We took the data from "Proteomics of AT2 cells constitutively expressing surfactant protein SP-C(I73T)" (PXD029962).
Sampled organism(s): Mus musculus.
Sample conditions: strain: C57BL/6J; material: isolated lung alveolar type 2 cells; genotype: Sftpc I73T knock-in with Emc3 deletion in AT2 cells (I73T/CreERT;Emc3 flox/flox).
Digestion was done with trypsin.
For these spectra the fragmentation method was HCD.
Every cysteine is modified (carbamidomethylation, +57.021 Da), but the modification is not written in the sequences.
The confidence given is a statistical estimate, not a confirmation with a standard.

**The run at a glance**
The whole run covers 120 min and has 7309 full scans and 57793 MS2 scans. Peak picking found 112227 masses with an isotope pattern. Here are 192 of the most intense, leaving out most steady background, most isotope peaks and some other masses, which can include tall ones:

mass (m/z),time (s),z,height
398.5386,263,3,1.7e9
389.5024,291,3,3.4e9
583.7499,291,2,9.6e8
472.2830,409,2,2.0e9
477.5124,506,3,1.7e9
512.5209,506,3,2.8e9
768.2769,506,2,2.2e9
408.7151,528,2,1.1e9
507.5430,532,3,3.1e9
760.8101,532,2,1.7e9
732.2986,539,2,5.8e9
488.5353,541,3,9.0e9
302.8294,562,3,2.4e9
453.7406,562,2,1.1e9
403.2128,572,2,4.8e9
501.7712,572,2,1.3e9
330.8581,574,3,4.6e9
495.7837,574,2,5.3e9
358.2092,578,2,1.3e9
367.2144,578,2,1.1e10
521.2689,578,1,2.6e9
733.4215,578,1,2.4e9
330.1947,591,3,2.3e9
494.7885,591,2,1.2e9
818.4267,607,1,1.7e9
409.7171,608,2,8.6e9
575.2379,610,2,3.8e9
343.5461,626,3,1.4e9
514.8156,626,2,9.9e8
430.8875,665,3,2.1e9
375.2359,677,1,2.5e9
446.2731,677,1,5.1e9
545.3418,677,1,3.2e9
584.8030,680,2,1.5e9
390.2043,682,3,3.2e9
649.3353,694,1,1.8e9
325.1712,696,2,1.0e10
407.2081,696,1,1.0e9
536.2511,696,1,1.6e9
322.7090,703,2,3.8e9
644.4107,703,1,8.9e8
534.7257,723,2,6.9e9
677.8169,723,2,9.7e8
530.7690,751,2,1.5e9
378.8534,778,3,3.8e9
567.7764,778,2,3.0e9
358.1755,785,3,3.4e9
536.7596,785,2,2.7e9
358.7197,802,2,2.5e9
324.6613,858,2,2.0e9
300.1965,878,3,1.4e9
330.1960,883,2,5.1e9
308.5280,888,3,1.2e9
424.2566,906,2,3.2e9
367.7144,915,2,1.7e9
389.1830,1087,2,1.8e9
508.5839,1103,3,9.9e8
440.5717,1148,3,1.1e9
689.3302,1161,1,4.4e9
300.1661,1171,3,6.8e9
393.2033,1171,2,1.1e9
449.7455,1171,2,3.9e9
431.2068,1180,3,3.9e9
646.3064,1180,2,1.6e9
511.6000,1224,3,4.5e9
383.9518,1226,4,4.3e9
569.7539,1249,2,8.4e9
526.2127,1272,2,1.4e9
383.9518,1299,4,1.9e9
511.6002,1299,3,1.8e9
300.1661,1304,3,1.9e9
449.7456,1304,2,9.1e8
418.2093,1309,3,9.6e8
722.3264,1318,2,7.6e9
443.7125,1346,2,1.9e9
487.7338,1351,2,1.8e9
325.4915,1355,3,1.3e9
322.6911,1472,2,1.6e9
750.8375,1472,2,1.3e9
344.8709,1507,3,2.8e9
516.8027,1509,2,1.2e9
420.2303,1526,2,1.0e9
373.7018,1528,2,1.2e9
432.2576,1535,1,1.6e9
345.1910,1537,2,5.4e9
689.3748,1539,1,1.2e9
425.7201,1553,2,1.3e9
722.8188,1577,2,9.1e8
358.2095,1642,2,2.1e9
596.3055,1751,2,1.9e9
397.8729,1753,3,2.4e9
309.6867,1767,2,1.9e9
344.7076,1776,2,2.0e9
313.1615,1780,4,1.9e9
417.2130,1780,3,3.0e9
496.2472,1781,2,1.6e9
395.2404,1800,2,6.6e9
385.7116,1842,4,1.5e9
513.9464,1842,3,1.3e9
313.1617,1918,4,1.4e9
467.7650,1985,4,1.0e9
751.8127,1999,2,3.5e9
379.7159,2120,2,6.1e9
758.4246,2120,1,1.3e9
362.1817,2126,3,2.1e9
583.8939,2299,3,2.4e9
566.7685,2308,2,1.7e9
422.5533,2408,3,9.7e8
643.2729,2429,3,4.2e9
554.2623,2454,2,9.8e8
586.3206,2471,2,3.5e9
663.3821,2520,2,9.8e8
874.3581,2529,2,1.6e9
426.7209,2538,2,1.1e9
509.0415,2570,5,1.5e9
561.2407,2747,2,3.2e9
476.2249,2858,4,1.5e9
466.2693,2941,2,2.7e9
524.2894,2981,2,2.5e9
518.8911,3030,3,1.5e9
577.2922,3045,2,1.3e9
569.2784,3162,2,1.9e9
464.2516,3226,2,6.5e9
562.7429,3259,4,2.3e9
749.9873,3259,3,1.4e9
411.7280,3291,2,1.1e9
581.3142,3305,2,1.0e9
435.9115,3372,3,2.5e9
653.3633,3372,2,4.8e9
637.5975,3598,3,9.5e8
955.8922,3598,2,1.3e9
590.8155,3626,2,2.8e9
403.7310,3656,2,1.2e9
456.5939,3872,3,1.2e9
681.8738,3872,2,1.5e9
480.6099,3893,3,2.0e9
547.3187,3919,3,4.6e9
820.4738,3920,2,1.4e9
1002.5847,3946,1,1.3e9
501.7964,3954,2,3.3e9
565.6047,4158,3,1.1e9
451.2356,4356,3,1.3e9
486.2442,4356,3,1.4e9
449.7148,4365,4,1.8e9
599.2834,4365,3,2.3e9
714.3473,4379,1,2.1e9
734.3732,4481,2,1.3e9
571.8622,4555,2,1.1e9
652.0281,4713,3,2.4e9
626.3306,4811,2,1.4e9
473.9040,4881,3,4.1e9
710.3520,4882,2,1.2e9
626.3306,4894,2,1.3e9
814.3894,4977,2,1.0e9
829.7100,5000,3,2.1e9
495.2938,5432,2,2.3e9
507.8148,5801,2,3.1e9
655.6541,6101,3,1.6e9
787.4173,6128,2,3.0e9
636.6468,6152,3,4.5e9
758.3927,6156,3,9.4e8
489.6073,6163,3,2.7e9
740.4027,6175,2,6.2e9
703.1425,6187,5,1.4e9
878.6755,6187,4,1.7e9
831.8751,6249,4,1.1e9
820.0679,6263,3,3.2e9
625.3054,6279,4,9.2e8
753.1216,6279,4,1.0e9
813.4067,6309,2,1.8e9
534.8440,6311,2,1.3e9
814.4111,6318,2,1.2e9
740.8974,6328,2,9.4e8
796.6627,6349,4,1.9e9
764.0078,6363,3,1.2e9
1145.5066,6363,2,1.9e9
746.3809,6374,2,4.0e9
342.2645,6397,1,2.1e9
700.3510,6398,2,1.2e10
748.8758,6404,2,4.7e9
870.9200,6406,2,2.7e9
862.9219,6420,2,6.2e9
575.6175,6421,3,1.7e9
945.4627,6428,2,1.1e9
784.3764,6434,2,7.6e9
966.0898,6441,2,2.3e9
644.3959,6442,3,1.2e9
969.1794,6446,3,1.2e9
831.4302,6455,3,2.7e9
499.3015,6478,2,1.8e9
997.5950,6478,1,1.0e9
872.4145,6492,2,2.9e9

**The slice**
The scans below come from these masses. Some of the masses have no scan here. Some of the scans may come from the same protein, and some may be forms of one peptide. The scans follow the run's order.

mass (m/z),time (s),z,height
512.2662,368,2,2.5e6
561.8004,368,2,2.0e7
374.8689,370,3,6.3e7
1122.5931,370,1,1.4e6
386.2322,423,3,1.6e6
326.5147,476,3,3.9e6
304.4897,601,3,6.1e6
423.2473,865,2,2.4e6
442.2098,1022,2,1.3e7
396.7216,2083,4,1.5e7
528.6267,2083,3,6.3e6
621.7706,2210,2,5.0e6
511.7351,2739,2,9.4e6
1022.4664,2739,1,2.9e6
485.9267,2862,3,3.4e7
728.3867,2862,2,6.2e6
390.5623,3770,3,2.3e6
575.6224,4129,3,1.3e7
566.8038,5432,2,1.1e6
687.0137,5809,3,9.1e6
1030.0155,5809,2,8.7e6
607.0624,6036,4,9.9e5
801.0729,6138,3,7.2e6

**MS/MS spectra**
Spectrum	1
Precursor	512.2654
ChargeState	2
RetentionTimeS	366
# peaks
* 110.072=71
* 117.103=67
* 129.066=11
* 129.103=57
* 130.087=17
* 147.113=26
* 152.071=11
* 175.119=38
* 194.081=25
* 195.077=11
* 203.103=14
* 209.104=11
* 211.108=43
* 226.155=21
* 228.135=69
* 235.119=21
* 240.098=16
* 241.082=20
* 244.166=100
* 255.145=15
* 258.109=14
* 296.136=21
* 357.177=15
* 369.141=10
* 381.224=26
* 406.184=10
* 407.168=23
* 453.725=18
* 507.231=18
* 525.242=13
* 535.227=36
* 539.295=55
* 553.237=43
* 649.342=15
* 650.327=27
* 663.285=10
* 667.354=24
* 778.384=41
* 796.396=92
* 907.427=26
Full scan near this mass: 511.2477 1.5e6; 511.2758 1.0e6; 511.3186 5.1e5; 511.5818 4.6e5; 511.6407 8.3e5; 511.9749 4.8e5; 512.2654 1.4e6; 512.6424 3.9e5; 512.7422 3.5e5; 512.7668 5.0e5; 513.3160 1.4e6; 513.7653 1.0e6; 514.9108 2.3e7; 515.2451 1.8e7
Possible identities:
1. VQEQGTHPK [99%]
Source protein: Myosin-9 (Myh9, Q8VDD5)
Matched peaks:
imm(H) 110.072
y1-H2O 129.103
y1-NH3 130.087
y1 147.113
b2-NH3 211.108
y2-H2O 226.155
b2 228.135
int(HP) 235.119
int(QE-H2O) 240.098
y2 244.166
int(QE) 258.109
int(GTH) 296.136
b3 357.177
y3 381.224
y8-H2O 2+ 453.725
y5 539.295
y6-H2O 649.342
y6-NH3 650.327
y6 667.354
y7-H2O 778.384
y7 796.396
y8-NH3 907.427

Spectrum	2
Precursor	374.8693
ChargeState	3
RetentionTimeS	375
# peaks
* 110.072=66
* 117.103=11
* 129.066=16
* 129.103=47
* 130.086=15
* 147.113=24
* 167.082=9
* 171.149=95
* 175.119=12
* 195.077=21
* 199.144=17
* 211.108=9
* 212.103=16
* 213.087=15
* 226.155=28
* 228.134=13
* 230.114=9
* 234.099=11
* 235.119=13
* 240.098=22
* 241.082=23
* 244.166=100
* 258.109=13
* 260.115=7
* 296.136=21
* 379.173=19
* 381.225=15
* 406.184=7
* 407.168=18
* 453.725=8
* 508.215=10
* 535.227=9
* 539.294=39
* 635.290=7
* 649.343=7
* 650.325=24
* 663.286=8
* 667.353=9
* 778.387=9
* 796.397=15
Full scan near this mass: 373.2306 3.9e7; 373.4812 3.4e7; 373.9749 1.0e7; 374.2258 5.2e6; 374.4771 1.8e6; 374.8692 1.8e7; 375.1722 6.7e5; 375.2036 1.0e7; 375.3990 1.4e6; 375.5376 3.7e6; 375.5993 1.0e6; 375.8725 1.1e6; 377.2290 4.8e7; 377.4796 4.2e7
Compared with scan 1, the neutral mass is about 99.07 Da heavier. The two peak together, so the shorter may have broken off the longer in the ion source. The peaks in common include that scan's y1, y2, y3, y5, y6 and y7.
Possible identities:
1. VVQEQGTHPK [99%]
Source protein: Myosin-9 (Myh9, Q8VDD5)
Matched peaks:
imm(H) 110.072
y1-H2O 129.103
y1-NH3 130.086
y1 147.113
a2 171.149
b2 199.144
y2-H2O 226.155
int(VQ) 228.134
int(QE-CO) 230.114
int(HP) 235.119
int(QE-H2O) 240.098
y2 244.166
int(QE) 258.109
int(GTH) 296.136
y3 381.225
y8-H2O 2+ 453.725
y5 539.294
y6-H2O 649.343
y6-NH3 650.325
y6 667.353
y7-H2O 778.387
y7 796.397

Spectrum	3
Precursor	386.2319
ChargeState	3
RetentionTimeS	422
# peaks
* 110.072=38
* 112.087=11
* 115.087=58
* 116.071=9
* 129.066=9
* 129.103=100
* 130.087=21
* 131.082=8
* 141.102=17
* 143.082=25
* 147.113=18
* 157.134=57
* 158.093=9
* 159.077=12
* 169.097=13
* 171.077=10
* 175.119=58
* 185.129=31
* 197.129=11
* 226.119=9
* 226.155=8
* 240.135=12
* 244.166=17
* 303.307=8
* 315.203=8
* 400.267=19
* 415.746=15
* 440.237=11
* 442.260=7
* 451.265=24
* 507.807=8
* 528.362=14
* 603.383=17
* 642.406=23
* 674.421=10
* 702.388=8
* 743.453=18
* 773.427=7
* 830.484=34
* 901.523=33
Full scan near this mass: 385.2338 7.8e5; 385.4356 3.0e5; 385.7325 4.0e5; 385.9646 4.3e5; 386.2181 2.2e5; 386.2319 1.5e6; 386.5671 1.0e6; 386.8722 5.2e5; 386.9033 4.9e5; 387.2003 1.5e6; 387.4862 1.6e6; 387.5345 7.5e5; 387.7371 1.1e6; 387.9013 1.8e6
Possible identities:
1. AAIASTNKRPK [99%]
Source protein: Protein MANBAL (Manbal, Q9D8X0)
Matched peaks:
imm(R-NH3) 112.087
a2 115.087
y1-H2O 129.103
y1-NH3 130.087
int(AS-CO) 131.082
b2 143.082
y1 147.113
int(AI-CO) 157.134
int(AS) 159.077
int(AI) 185.129
y2-H2O 226.155
y2 244.166
y3 400.267
y7 2+ 415.746
y8-H2O 2+ 442.260
y8 2+ 451.265
y9 2+ 507.807
y4 528.362
y5 642.406
y6 743.453
y7 830.484
y8 901.523

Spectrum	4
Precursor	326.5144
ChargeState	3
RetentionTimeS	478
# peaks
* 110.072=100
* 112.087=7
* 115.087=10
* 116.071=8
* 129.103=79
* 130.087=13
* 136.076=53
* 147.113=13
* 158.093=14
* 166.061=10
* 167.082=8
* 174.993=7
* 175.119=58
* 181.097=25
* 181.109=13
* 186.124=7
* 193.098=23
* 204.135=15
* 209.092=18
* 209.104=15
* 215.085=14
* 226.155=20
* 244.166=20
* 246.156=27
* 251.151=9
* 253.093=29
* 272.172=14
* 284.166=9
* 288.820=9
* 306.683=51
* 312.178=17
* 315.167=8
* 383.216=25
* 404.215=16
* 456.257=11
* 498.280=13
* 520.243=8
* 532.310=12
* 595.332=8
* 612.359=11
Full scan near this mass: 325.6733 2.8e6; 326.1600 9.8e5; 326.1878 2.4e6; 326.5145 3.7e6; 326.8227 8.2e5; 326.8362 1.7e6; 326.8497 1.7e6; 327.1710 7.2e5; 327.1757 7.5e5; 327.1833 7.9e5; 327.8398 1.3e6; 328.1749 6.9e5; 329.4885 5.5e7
Possible identities:
1. LHDPSRPR [95%]
Source protein: Ciliary microtubule associated protein 1B (Cimap1b, Q5M8M2)
Matched peaks:
imm(H) 110.072
imm(R-NH3) 112.087
y1-NH3 158.093
y1 175.119
b2 251.151
y2 272.172
y7 3+ 288.820
y5 2+ 306.683
y4-NH3 498.280
y5-NH3 595.332
y5 612.359

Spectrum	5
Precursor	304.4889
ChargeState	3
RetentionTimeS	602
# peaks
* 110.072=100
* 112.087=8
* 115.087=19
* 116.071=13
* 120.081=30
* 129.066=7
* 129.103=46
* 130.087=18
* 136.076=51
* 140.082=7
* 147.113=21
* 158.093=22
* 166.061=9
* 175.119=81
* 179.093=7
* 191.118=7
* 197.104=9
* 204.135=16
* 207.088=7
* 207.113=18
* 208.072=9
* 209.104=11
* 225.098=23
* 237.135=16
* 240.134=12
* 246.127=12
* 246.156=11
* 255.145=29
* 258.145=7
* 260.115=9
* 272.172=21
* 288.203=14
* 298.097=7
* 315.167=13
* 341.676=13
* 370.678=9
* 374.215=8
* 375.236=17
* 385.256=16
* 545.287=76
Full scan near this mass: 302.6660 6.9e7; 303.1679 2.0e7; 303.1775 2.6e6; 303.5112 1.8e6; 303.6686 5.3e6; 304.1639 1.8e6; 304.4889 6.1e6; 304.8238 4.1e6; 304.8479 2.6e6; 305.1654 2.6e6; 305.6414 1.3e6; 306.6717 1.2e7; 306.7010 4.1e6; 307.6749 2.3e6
Possible identities:
1. AASHCLPR [99%]
Source protein: P2X purinoceptor (P2rx4, Q9Z257)
Matched peaks:
imm(H) 110.072
imm(R-NH3) 112.087
a2 115.087
y1-NH3 158.093
y1 175.119
int(SH-CO) 197.104
int(SH-H2O) 207.088
int(SH) 225.098
y2-NH3 255.145
y2 272.172
int(HC) 298.097
y5 2+ 341.676
y3 385.256
y4 545.287

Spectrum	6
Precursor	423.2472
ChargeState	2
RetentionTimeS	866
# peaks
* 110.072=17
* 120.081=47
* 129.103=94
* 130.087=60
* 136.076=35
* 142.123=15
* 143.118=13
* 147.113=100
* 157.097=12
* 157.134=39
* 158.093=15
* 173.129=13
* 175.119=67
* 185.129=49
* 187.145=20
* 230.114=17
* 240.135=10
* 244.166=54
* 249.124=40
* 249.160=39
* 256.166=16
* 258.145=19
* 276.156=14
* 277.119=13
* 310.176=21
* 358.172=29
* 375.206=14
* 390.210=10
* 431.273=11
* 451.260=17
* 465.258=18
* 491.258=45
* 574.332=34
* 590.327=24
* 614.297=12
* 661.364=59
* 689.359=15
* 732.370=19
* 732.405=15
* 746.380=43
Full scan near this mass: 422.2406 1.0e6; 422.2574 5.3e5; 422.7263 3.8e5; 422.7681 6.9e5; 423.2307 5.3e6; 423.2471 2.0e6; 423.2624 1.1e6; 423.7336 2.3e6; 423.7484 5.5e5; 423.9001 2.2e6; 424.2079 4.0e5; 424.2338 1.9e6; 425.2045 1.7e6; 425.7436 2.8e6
Possible identities:
1. LAAVTTNR [99%]
Source protein: NADPH--cytochrome P450 reductase (Por, P37040)
Matched peaks:
a2 157.134
y1-NH3 158.093
y1 175.119
b2 185.129
b3 256.166
y3 390.210
y4 491.258
y5 590.327
y6 661.364
y7 732.405

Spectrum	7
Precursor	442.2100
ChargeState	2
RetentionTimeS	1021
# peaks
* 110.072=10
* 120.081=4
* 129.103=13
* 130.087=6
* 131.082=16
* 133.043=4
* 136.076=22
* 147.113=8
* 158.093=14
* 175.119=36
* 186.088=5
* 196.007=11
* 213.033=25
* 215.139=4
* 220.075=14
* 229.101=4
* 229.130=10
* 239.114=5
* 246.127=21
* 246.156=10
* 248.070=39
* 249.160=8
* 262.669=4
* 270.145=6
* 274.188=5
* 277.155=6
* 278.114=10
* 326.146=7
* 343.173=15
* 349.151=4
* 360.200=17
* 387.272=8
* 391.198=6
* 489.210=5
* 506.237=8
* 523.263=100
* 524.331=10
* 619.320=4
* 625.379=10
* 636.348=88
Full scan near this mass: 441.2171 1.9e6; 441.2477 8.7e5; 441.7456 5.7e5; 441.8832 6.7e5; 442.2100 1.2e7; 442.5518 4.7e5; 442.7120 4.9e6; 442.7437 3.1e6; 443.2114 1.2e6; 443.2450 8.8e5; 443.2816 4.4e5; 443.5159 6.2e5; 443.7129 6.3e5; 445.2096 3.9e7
Possible identities:
1. SCIYNAR [99%]
Source protein: P2X purinoceptor (P2rx4, Q9Z257)
Matched peaks:
imm(C(cam)) 133.043
imm(Y) 136.076
y1-NH3 158.093
y1 175.119
int(NA) 186.088
a2 220.075
y2-NH3 229.130
y2 246.156
b2 248.070
int(IY-CO) 249.160
int(IY) 277.155
int(YN) 278.114
y3-NH3 343.173
int(YNA) 349.151
y3 360.200
int(IYN) 391.198
y4-NH3 506.237
y4 523.263
y5-NH3 619.320
y5 636.348

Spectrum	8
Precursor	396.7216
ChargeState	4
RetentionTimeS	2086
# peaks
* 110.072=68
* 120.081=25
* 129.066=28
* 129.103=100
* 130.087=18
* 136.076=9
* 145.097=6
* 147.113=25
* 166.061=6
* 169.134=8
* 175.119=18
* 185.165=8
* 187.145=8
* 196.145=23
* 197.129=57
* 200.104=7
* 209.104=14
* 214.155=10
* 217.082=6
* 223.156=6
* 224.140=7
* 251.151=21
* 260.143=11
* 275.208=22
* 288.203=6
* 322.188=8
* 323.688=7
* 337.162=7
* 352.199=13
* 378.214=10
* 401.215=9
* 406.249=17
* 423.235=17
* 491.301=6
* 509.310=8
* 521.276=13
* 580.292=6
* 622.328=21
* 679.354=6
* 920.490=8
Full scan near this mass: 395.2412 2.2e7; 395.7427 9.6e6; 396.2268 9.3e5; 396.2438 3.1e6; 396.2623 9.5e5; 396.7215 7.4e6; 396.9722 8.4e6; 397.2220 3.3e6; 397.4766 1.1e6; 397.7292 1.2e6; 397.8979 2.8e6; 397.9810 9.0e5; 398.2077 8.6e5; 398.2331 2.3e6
Possible identities:
1. QIATLHAQVTDMKK [90%]
Source protein: Myosin-9 (Myh9, Q8VDD5)
Matched peaks:
imm(H) 110.072
y1-H2O 129.103
y1-NH3 130.087
y1 147.113
a2 214.155
b2-H2O 224.140
y2 275.208
int(LHA) 322.188
b6-H2O 2+ 323.688
int(HAQ) 337.162
y6-H2O 2+ 352.199
y3 406.249
b8-H2O 2+ 423.235
b5-H2O 509.310
y4 521.276
y5 622.328
y8 920.490

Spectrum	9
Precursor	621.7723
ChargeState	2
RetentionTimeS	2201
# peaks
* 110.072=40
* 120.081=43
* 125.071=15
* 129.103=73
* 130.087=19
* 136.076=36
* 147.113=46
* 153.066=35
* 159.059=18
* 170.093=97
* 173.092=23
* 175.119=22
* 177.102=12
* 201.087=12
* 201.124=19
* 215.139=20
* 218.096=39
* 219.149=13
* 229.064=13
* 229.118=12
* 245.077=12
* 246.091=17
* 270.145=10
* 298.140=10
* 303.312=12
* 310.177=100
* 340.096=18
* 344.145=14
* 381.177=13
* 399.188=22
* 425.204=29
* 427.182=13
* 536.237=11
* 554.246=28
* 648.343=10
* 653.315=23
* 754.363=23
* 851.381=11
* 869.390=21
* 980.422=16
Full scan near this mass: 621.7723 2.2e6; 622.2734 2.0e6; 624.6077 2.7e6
Possible identities:
1. NMQDTVEDYK [99%]
Source protein: Keratin, type II cytoskeletal 6A (Krt6a, P50446) (or a close relative), a common contaminant
Matched peaks:
y1-H2O 129.103
y1-NH3 130.087
imm(Y) 136.076
y1 147.113
int(TV) 201.124
a2 218.096
b2-NH3 229.064
int(VE) 229.118
int(ED) 245.077
b2 246.091
y2 310.177
int(VED) 344.145
y3 425.204
y4-H2O 536.237
y4 554.246
y5 653.315
y6 754.363
y7-H2O 851.381
y7 869.390
y8-NH3 980.422

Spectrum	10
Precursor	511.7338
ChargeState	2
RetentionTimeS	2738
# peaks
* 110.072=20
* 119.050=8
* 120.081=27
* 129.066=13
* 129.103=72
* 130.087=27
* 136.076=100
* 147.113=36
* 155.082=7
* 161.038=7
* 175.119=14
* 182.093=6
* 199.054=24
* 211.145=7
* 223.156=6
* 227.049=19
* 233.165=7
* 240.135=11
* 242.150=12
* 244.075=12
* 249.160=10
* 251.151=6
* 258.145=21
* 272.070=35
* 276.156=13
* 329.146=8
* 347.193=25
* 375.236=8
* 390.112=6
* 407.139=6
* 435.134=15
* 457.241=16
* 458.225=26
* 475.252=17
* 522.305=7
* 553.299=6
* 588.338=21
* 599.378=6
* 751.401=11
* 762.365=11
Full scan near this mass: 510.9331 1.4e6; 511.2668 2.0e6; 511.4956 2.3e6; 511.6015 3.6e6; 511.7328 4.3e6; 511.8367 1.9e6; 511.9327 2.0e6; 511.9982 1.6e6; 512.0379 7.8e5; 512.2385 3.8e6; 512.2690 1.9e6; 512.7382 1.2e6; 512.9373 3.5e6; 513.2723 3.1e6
Possible identities:
1. CQ[-17.0265]YLQAEK [90%]
Source protein: Myosin-9 (Myh9, Q8VDD5)
Matched peaks:
y1-H2O 129.103
y1-NH3 130.087
imm(Y) 136.076
y1 147.113
int(LQ) 242.150
a2 244.075
y2-H2O 258.145
b2 272.070
y2 276.156
int(QAE) 329.146
y3 347.193
a3 407.139
b3 435.134
y4-H2O 457.241
y4-NH3 458.225
y4 475.252
y5 588.338
y6 751.401

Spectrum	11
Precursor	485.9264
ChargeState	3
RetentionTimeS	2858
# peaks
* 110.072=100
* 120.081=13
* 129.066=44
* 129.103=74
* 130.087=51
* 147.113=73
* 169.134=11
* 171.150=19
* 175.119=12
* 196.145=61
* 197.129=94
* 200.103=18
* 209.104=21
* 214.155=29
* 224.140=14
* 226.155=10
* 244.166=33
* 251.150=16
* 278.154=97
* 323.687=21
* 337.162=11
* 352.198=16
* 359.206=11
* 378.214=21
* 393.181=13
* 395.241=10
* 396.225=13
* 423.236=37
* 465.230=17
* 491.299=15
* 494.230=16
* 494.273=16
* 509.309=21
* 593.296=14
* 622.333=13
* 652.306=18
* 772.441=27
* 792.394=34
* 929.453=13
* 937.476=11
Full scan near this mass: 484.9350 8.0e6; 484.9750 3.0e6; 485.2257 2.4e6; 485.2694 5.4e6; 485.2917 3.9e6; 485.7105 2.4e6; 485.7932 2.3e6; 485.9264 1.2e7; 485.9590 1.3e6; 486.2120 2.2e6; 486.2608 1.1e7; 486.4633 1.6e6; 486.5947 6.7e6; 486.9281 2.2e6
Relative to scan 8, this peptide measures about 128.10 Da lighter. Recurring here: scan 8's y1. Shifted by that mass: scan 8's y3 to 278.154 (y2 here), y4 to 393.181 (y3 here), y5 to 494.230 (y4 here), y8 to 792.394 (y7 here).
Possible identities:
1. QIATLHAQVTDMK [99%]
Source protein: Myosin-9 (Myh9, Q8VDD5)
Matched peaks:
imm(H) 110.072
y1-H2O 129.103
y1-NH3 130.087
y1 147.113
int(AQ) 200.103
int(HA) 209.104
a2 214.155
b2-H2O 224.140
int(LH) 251.150
y2 278.154
b6-H2O 2+ 323.687
int(HAQ) 337.162
int(TLH) 352.198
b7-H2O 2+ 359.206
y3 393.181
b4-H2O 396.225
b8-H2O 2+ 423.236
y8 2+ 465.230
y4 494.230
b5-H2O 509.309
y5 593.296
y7 792.394
y8 929.453

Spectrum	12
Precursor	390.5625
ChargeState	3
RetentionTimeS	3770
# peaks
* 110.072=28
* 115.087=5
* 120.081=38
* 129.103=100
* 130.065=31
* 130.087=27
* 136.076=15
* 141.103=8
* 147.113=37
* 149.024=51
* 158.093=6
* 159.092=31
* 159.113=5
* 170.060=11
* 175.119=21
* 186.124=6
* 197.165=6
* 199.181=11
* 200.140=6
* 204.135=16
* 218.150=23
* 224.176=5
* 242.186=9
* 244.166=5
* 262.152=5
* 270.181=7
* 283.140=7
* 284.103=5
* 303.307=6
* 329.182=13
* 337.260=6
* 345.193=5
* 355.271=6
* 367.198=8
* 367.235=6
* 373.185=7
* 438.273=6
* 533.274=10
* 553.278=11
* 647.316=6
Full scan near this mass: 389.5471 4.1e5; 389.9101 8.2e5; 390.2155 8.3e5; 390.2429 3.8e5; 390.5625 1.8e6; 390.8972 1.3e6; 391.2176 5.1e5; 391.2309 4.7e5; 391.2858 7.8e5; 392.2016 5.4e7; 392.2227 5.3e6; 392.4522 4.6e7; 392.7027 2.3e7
Possible identities:
1. LKLPANWEAK [99%]
Source protein: Pre-mRNA-splicing factor SYF2 (Syf2, Q9D198)
Matched peaks:
y1-H2O 129.103
y1-NH3 130.087
y1 147.113
imm(W) 159.092
y2-H2O 200.140
y2 218.150
b2-H2O 224.176
b2 242.186
int(PAN) 283.140
y3-H2O 329.182
b3-H2O 337.260
b3 355.271
y4 533.274
y5 647.316

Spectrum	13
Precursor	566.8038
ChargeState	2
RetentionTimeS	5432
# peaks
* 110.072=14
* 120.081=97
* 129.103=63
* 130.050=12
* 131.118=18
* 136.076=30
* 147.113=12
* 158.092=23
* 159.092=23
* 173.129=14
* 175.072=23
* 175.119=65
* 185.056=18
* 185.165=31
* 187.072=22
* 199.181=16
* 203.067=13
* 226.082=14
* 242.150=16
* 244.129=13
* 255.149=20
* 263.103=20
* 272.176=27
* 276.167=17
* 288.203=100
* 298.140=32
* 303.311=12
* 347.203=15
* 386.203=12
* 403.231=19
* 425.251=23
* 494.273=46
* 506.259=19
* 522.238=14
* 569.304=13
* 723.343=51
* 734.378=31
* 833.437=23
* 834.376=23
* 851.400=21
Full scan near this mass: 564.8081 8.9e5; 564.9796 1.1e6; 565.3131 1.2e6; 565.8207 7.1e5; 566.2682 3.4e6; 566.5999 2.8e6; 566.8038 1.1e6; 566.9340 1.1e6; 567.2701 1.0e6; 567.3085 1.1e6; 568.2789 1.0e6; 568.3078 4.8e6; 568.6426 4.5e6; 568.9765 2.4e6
Possible identities:
1. WLVLDTETR [99%]
Source protein: Echinoderm microtubule-associated protein-like 3 (Eml3, Q8VC03)
Matched peaks:
y1-NH3 158.092
imm(W) 159.092
y1 175.119
a2 272.176
y2 276.167
y4 506.259
y7 833.437
Probable second peptide in the scan: VIKDFMIQGGDFTAR [z=3] - y3 347.203, y4 494.273, y7 723.343, y8 851.400

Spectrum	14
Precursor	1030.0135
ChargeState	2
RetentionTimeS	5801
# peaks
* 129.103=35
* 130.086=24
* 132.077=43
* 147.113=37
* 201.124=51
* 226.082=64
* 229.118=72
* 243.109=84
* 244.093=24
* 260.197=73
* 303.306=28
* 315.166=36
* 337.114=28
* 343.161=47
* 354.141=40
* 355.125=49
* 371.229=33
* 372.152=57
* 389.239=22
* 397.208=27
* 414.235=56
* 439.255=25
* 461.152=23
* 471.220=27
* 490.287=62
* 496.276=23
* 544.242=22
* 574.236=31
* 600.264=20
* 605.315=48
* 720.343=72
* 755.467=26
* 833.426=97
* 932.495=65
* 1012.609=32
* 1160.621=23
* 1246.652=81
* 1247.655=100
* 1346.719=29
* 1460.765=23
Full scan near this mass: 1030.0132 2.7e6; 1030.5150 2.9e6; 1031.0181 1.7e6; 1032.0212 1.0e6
Possible identities:
1. VENQENVSNLVIDDTELK [99%]
Source protein: Adenylyl cyclase-associated protein 1 (Cap1, P40124)
Matched peaks:
y1-H2O 129.103
y1-NH3 130.086
y1 147.113
a2 201.124
int(EN-H2O) 226.082
b2 229.118
int(NQ) 243.109
int(EN) 244.093
y2 260.197
a3 315.166
b3 343.161
int(ENQ-H2O) 354.141
y3-H2O 371.229
int(ENQ) 372.152
y3 389.239
int(VSNL) 414.235
int(DDTE) 461.152
b4 471.220
y4 490.287
b5 600.264
y5 605.315
y6 720.343
y7 833.426
y8 932.495
y11 1246.652
y11 iso1 1247.655

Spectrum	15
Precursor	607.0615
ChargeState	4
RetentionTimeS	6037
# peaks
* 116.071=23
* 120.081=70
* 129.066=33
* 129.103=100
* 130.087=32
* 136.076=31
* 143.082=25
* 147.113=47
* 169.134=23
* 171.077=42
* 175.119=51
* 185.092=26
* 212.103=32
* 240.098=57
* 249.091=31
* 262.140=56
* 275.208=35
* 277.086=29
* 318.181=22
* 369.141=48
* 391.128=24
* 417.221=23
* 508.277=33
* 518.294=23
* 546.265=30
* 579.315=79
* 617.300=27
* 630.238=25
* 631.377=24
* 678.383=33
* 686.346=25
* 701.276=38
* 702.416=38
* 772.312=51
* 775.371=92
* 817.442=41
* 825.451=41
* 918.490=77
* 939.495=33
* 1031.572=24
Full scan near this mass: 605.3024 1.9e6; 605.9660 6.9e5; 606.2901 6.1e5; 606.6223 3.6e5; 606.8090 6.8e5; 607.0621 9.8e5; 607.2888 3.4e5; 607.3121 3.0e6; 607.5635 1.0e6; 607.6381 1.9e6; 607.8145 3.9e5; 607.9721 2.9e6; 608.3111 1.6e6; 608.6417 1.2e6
Possible identities:
1. STEPCAHLLVSSIGVVGTAEQNR [60%]
Source protein: glutathione transferase (Gm20441, G3UYJ7), if the peptide is right
Matched peaks:
b2-H2O 171.077
y1 175.119
y3 417.221
y4 546.265
y5 617.300
y7 775.371

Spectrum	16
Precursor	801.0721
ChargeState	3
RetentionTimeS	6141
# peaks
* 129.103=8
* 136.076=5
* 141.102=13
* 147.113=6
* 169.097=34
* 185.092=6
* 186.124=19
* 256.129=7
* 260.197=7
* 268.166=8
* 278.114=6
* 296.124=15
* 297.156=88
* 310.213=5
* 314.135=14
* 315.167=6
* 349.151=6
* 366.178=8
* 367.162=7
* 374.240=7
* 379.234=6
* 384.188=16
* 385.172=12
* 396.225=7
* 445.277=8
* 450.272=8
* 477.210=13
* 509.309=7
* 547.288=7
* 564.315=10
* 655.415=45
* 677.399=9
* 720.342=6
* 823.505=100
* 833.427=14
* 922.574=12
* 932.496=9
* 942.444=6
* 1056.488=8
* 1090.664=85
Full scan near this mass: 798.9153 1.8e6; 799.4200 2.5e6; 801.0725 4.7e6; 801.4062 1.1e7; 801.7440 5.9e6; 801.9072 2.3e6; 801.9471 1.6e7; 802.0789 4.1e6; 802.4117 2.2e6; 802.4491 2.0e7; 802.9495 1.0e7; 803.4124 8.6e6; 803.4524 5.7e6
Against scan 14, the neutral mass is about 342.18 Da heavier. Shared peaks include scan 14's y1, y2, y6, y7 and y8. Shifted by that mass: that scan's b5 to 942.444 (b7 here).
Possible identities:
1. WRVENQENVSNLVIDDTELK [90%]
Source protein: Adenylyl cyclase-associated protein 1 (Cap1, P40124)
Matched peaks:
y1-H2O 129.103
y1 147.113
y2 260.197
y6 720.342
y7 833.427
y8 932.496
b7 942.444
b8 1056.488

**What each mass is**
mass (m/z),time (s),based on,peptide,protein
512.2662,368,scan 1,VQEQGTHPK,Myh9
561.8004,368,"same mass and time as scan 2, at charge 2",VVQEQGTHPK,Myh9
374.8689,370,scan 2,VVQEQGTHPK,Myh9
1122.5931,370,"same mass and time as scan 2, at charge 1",VVQEQGTHPK,Myh9
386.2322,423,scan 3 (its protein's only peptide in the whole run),AAIASTNKRPK,Manbal (rests on one peptide)
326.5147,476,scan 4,LHDPSRPR,Cimap1b
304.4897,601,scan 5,AASHCLPR,P2rx4
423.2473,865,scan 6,LAAVTTNR,Por
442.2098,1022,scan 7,SCIYNAR,P2rx4
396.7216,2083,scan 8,QIATLHAQVTDMKK,Myh9
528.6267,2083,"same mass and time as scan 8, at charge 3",QIATLHAQVTDMKK,Myh9
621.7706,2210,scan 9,NMQDTVEDYK,"Krt6a (or a close relative), a contaminant"
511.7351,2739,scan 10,CQ[-17.0265]YLQAEK,Myh9
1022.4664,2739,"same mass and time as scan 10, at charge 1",CQ[-17.0265]YLQAEK,Myh9
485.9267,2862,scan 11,QIATLHAQVTDMK,Myh9
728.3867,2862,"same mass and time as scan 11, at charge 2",QIATLHAQVTDMK,Myh9
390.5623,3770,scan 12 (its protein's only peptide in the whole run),LKLPANWEAK,Syf2 (rests on one peptide)
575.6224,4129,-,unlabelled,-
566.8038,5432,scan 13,WLVLDTETR,Eml3
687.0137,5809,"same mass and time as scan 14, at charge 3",VENQENVSNLVIDDTELK,Cap1
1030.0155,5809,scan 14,VENQENVSNLVIDDTELK,Cap1
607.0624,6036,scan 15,STEPCAHLLVSSIGVVGTAEQNR (uncertain),"glutathione transferase (G3UYJ7), if the peptide is right"
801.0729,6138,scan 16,WRVENQENVSNLVIDDTELK,Cap1

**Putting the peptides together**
- Scans 1, 2, 8, 10 and 11: 5 peptides of Myosin-9 (Myh9, Q8VDD5). These scans cover residues 546-555, 931-938 and 1358-1371 of its 1960 residues.
- Scans 5 and 7: 2 peptides of P2X purinoceptor (P2rx4, Q9Z257). These scans cover residues 216-222 and 266-273 of its 388 residues.
- Scans 14 and 16: 2 peptides of Adenylyl cyclase-associated protein 1 (Cap1, P40124). These scans cover residues 328-347 of its 474 residues.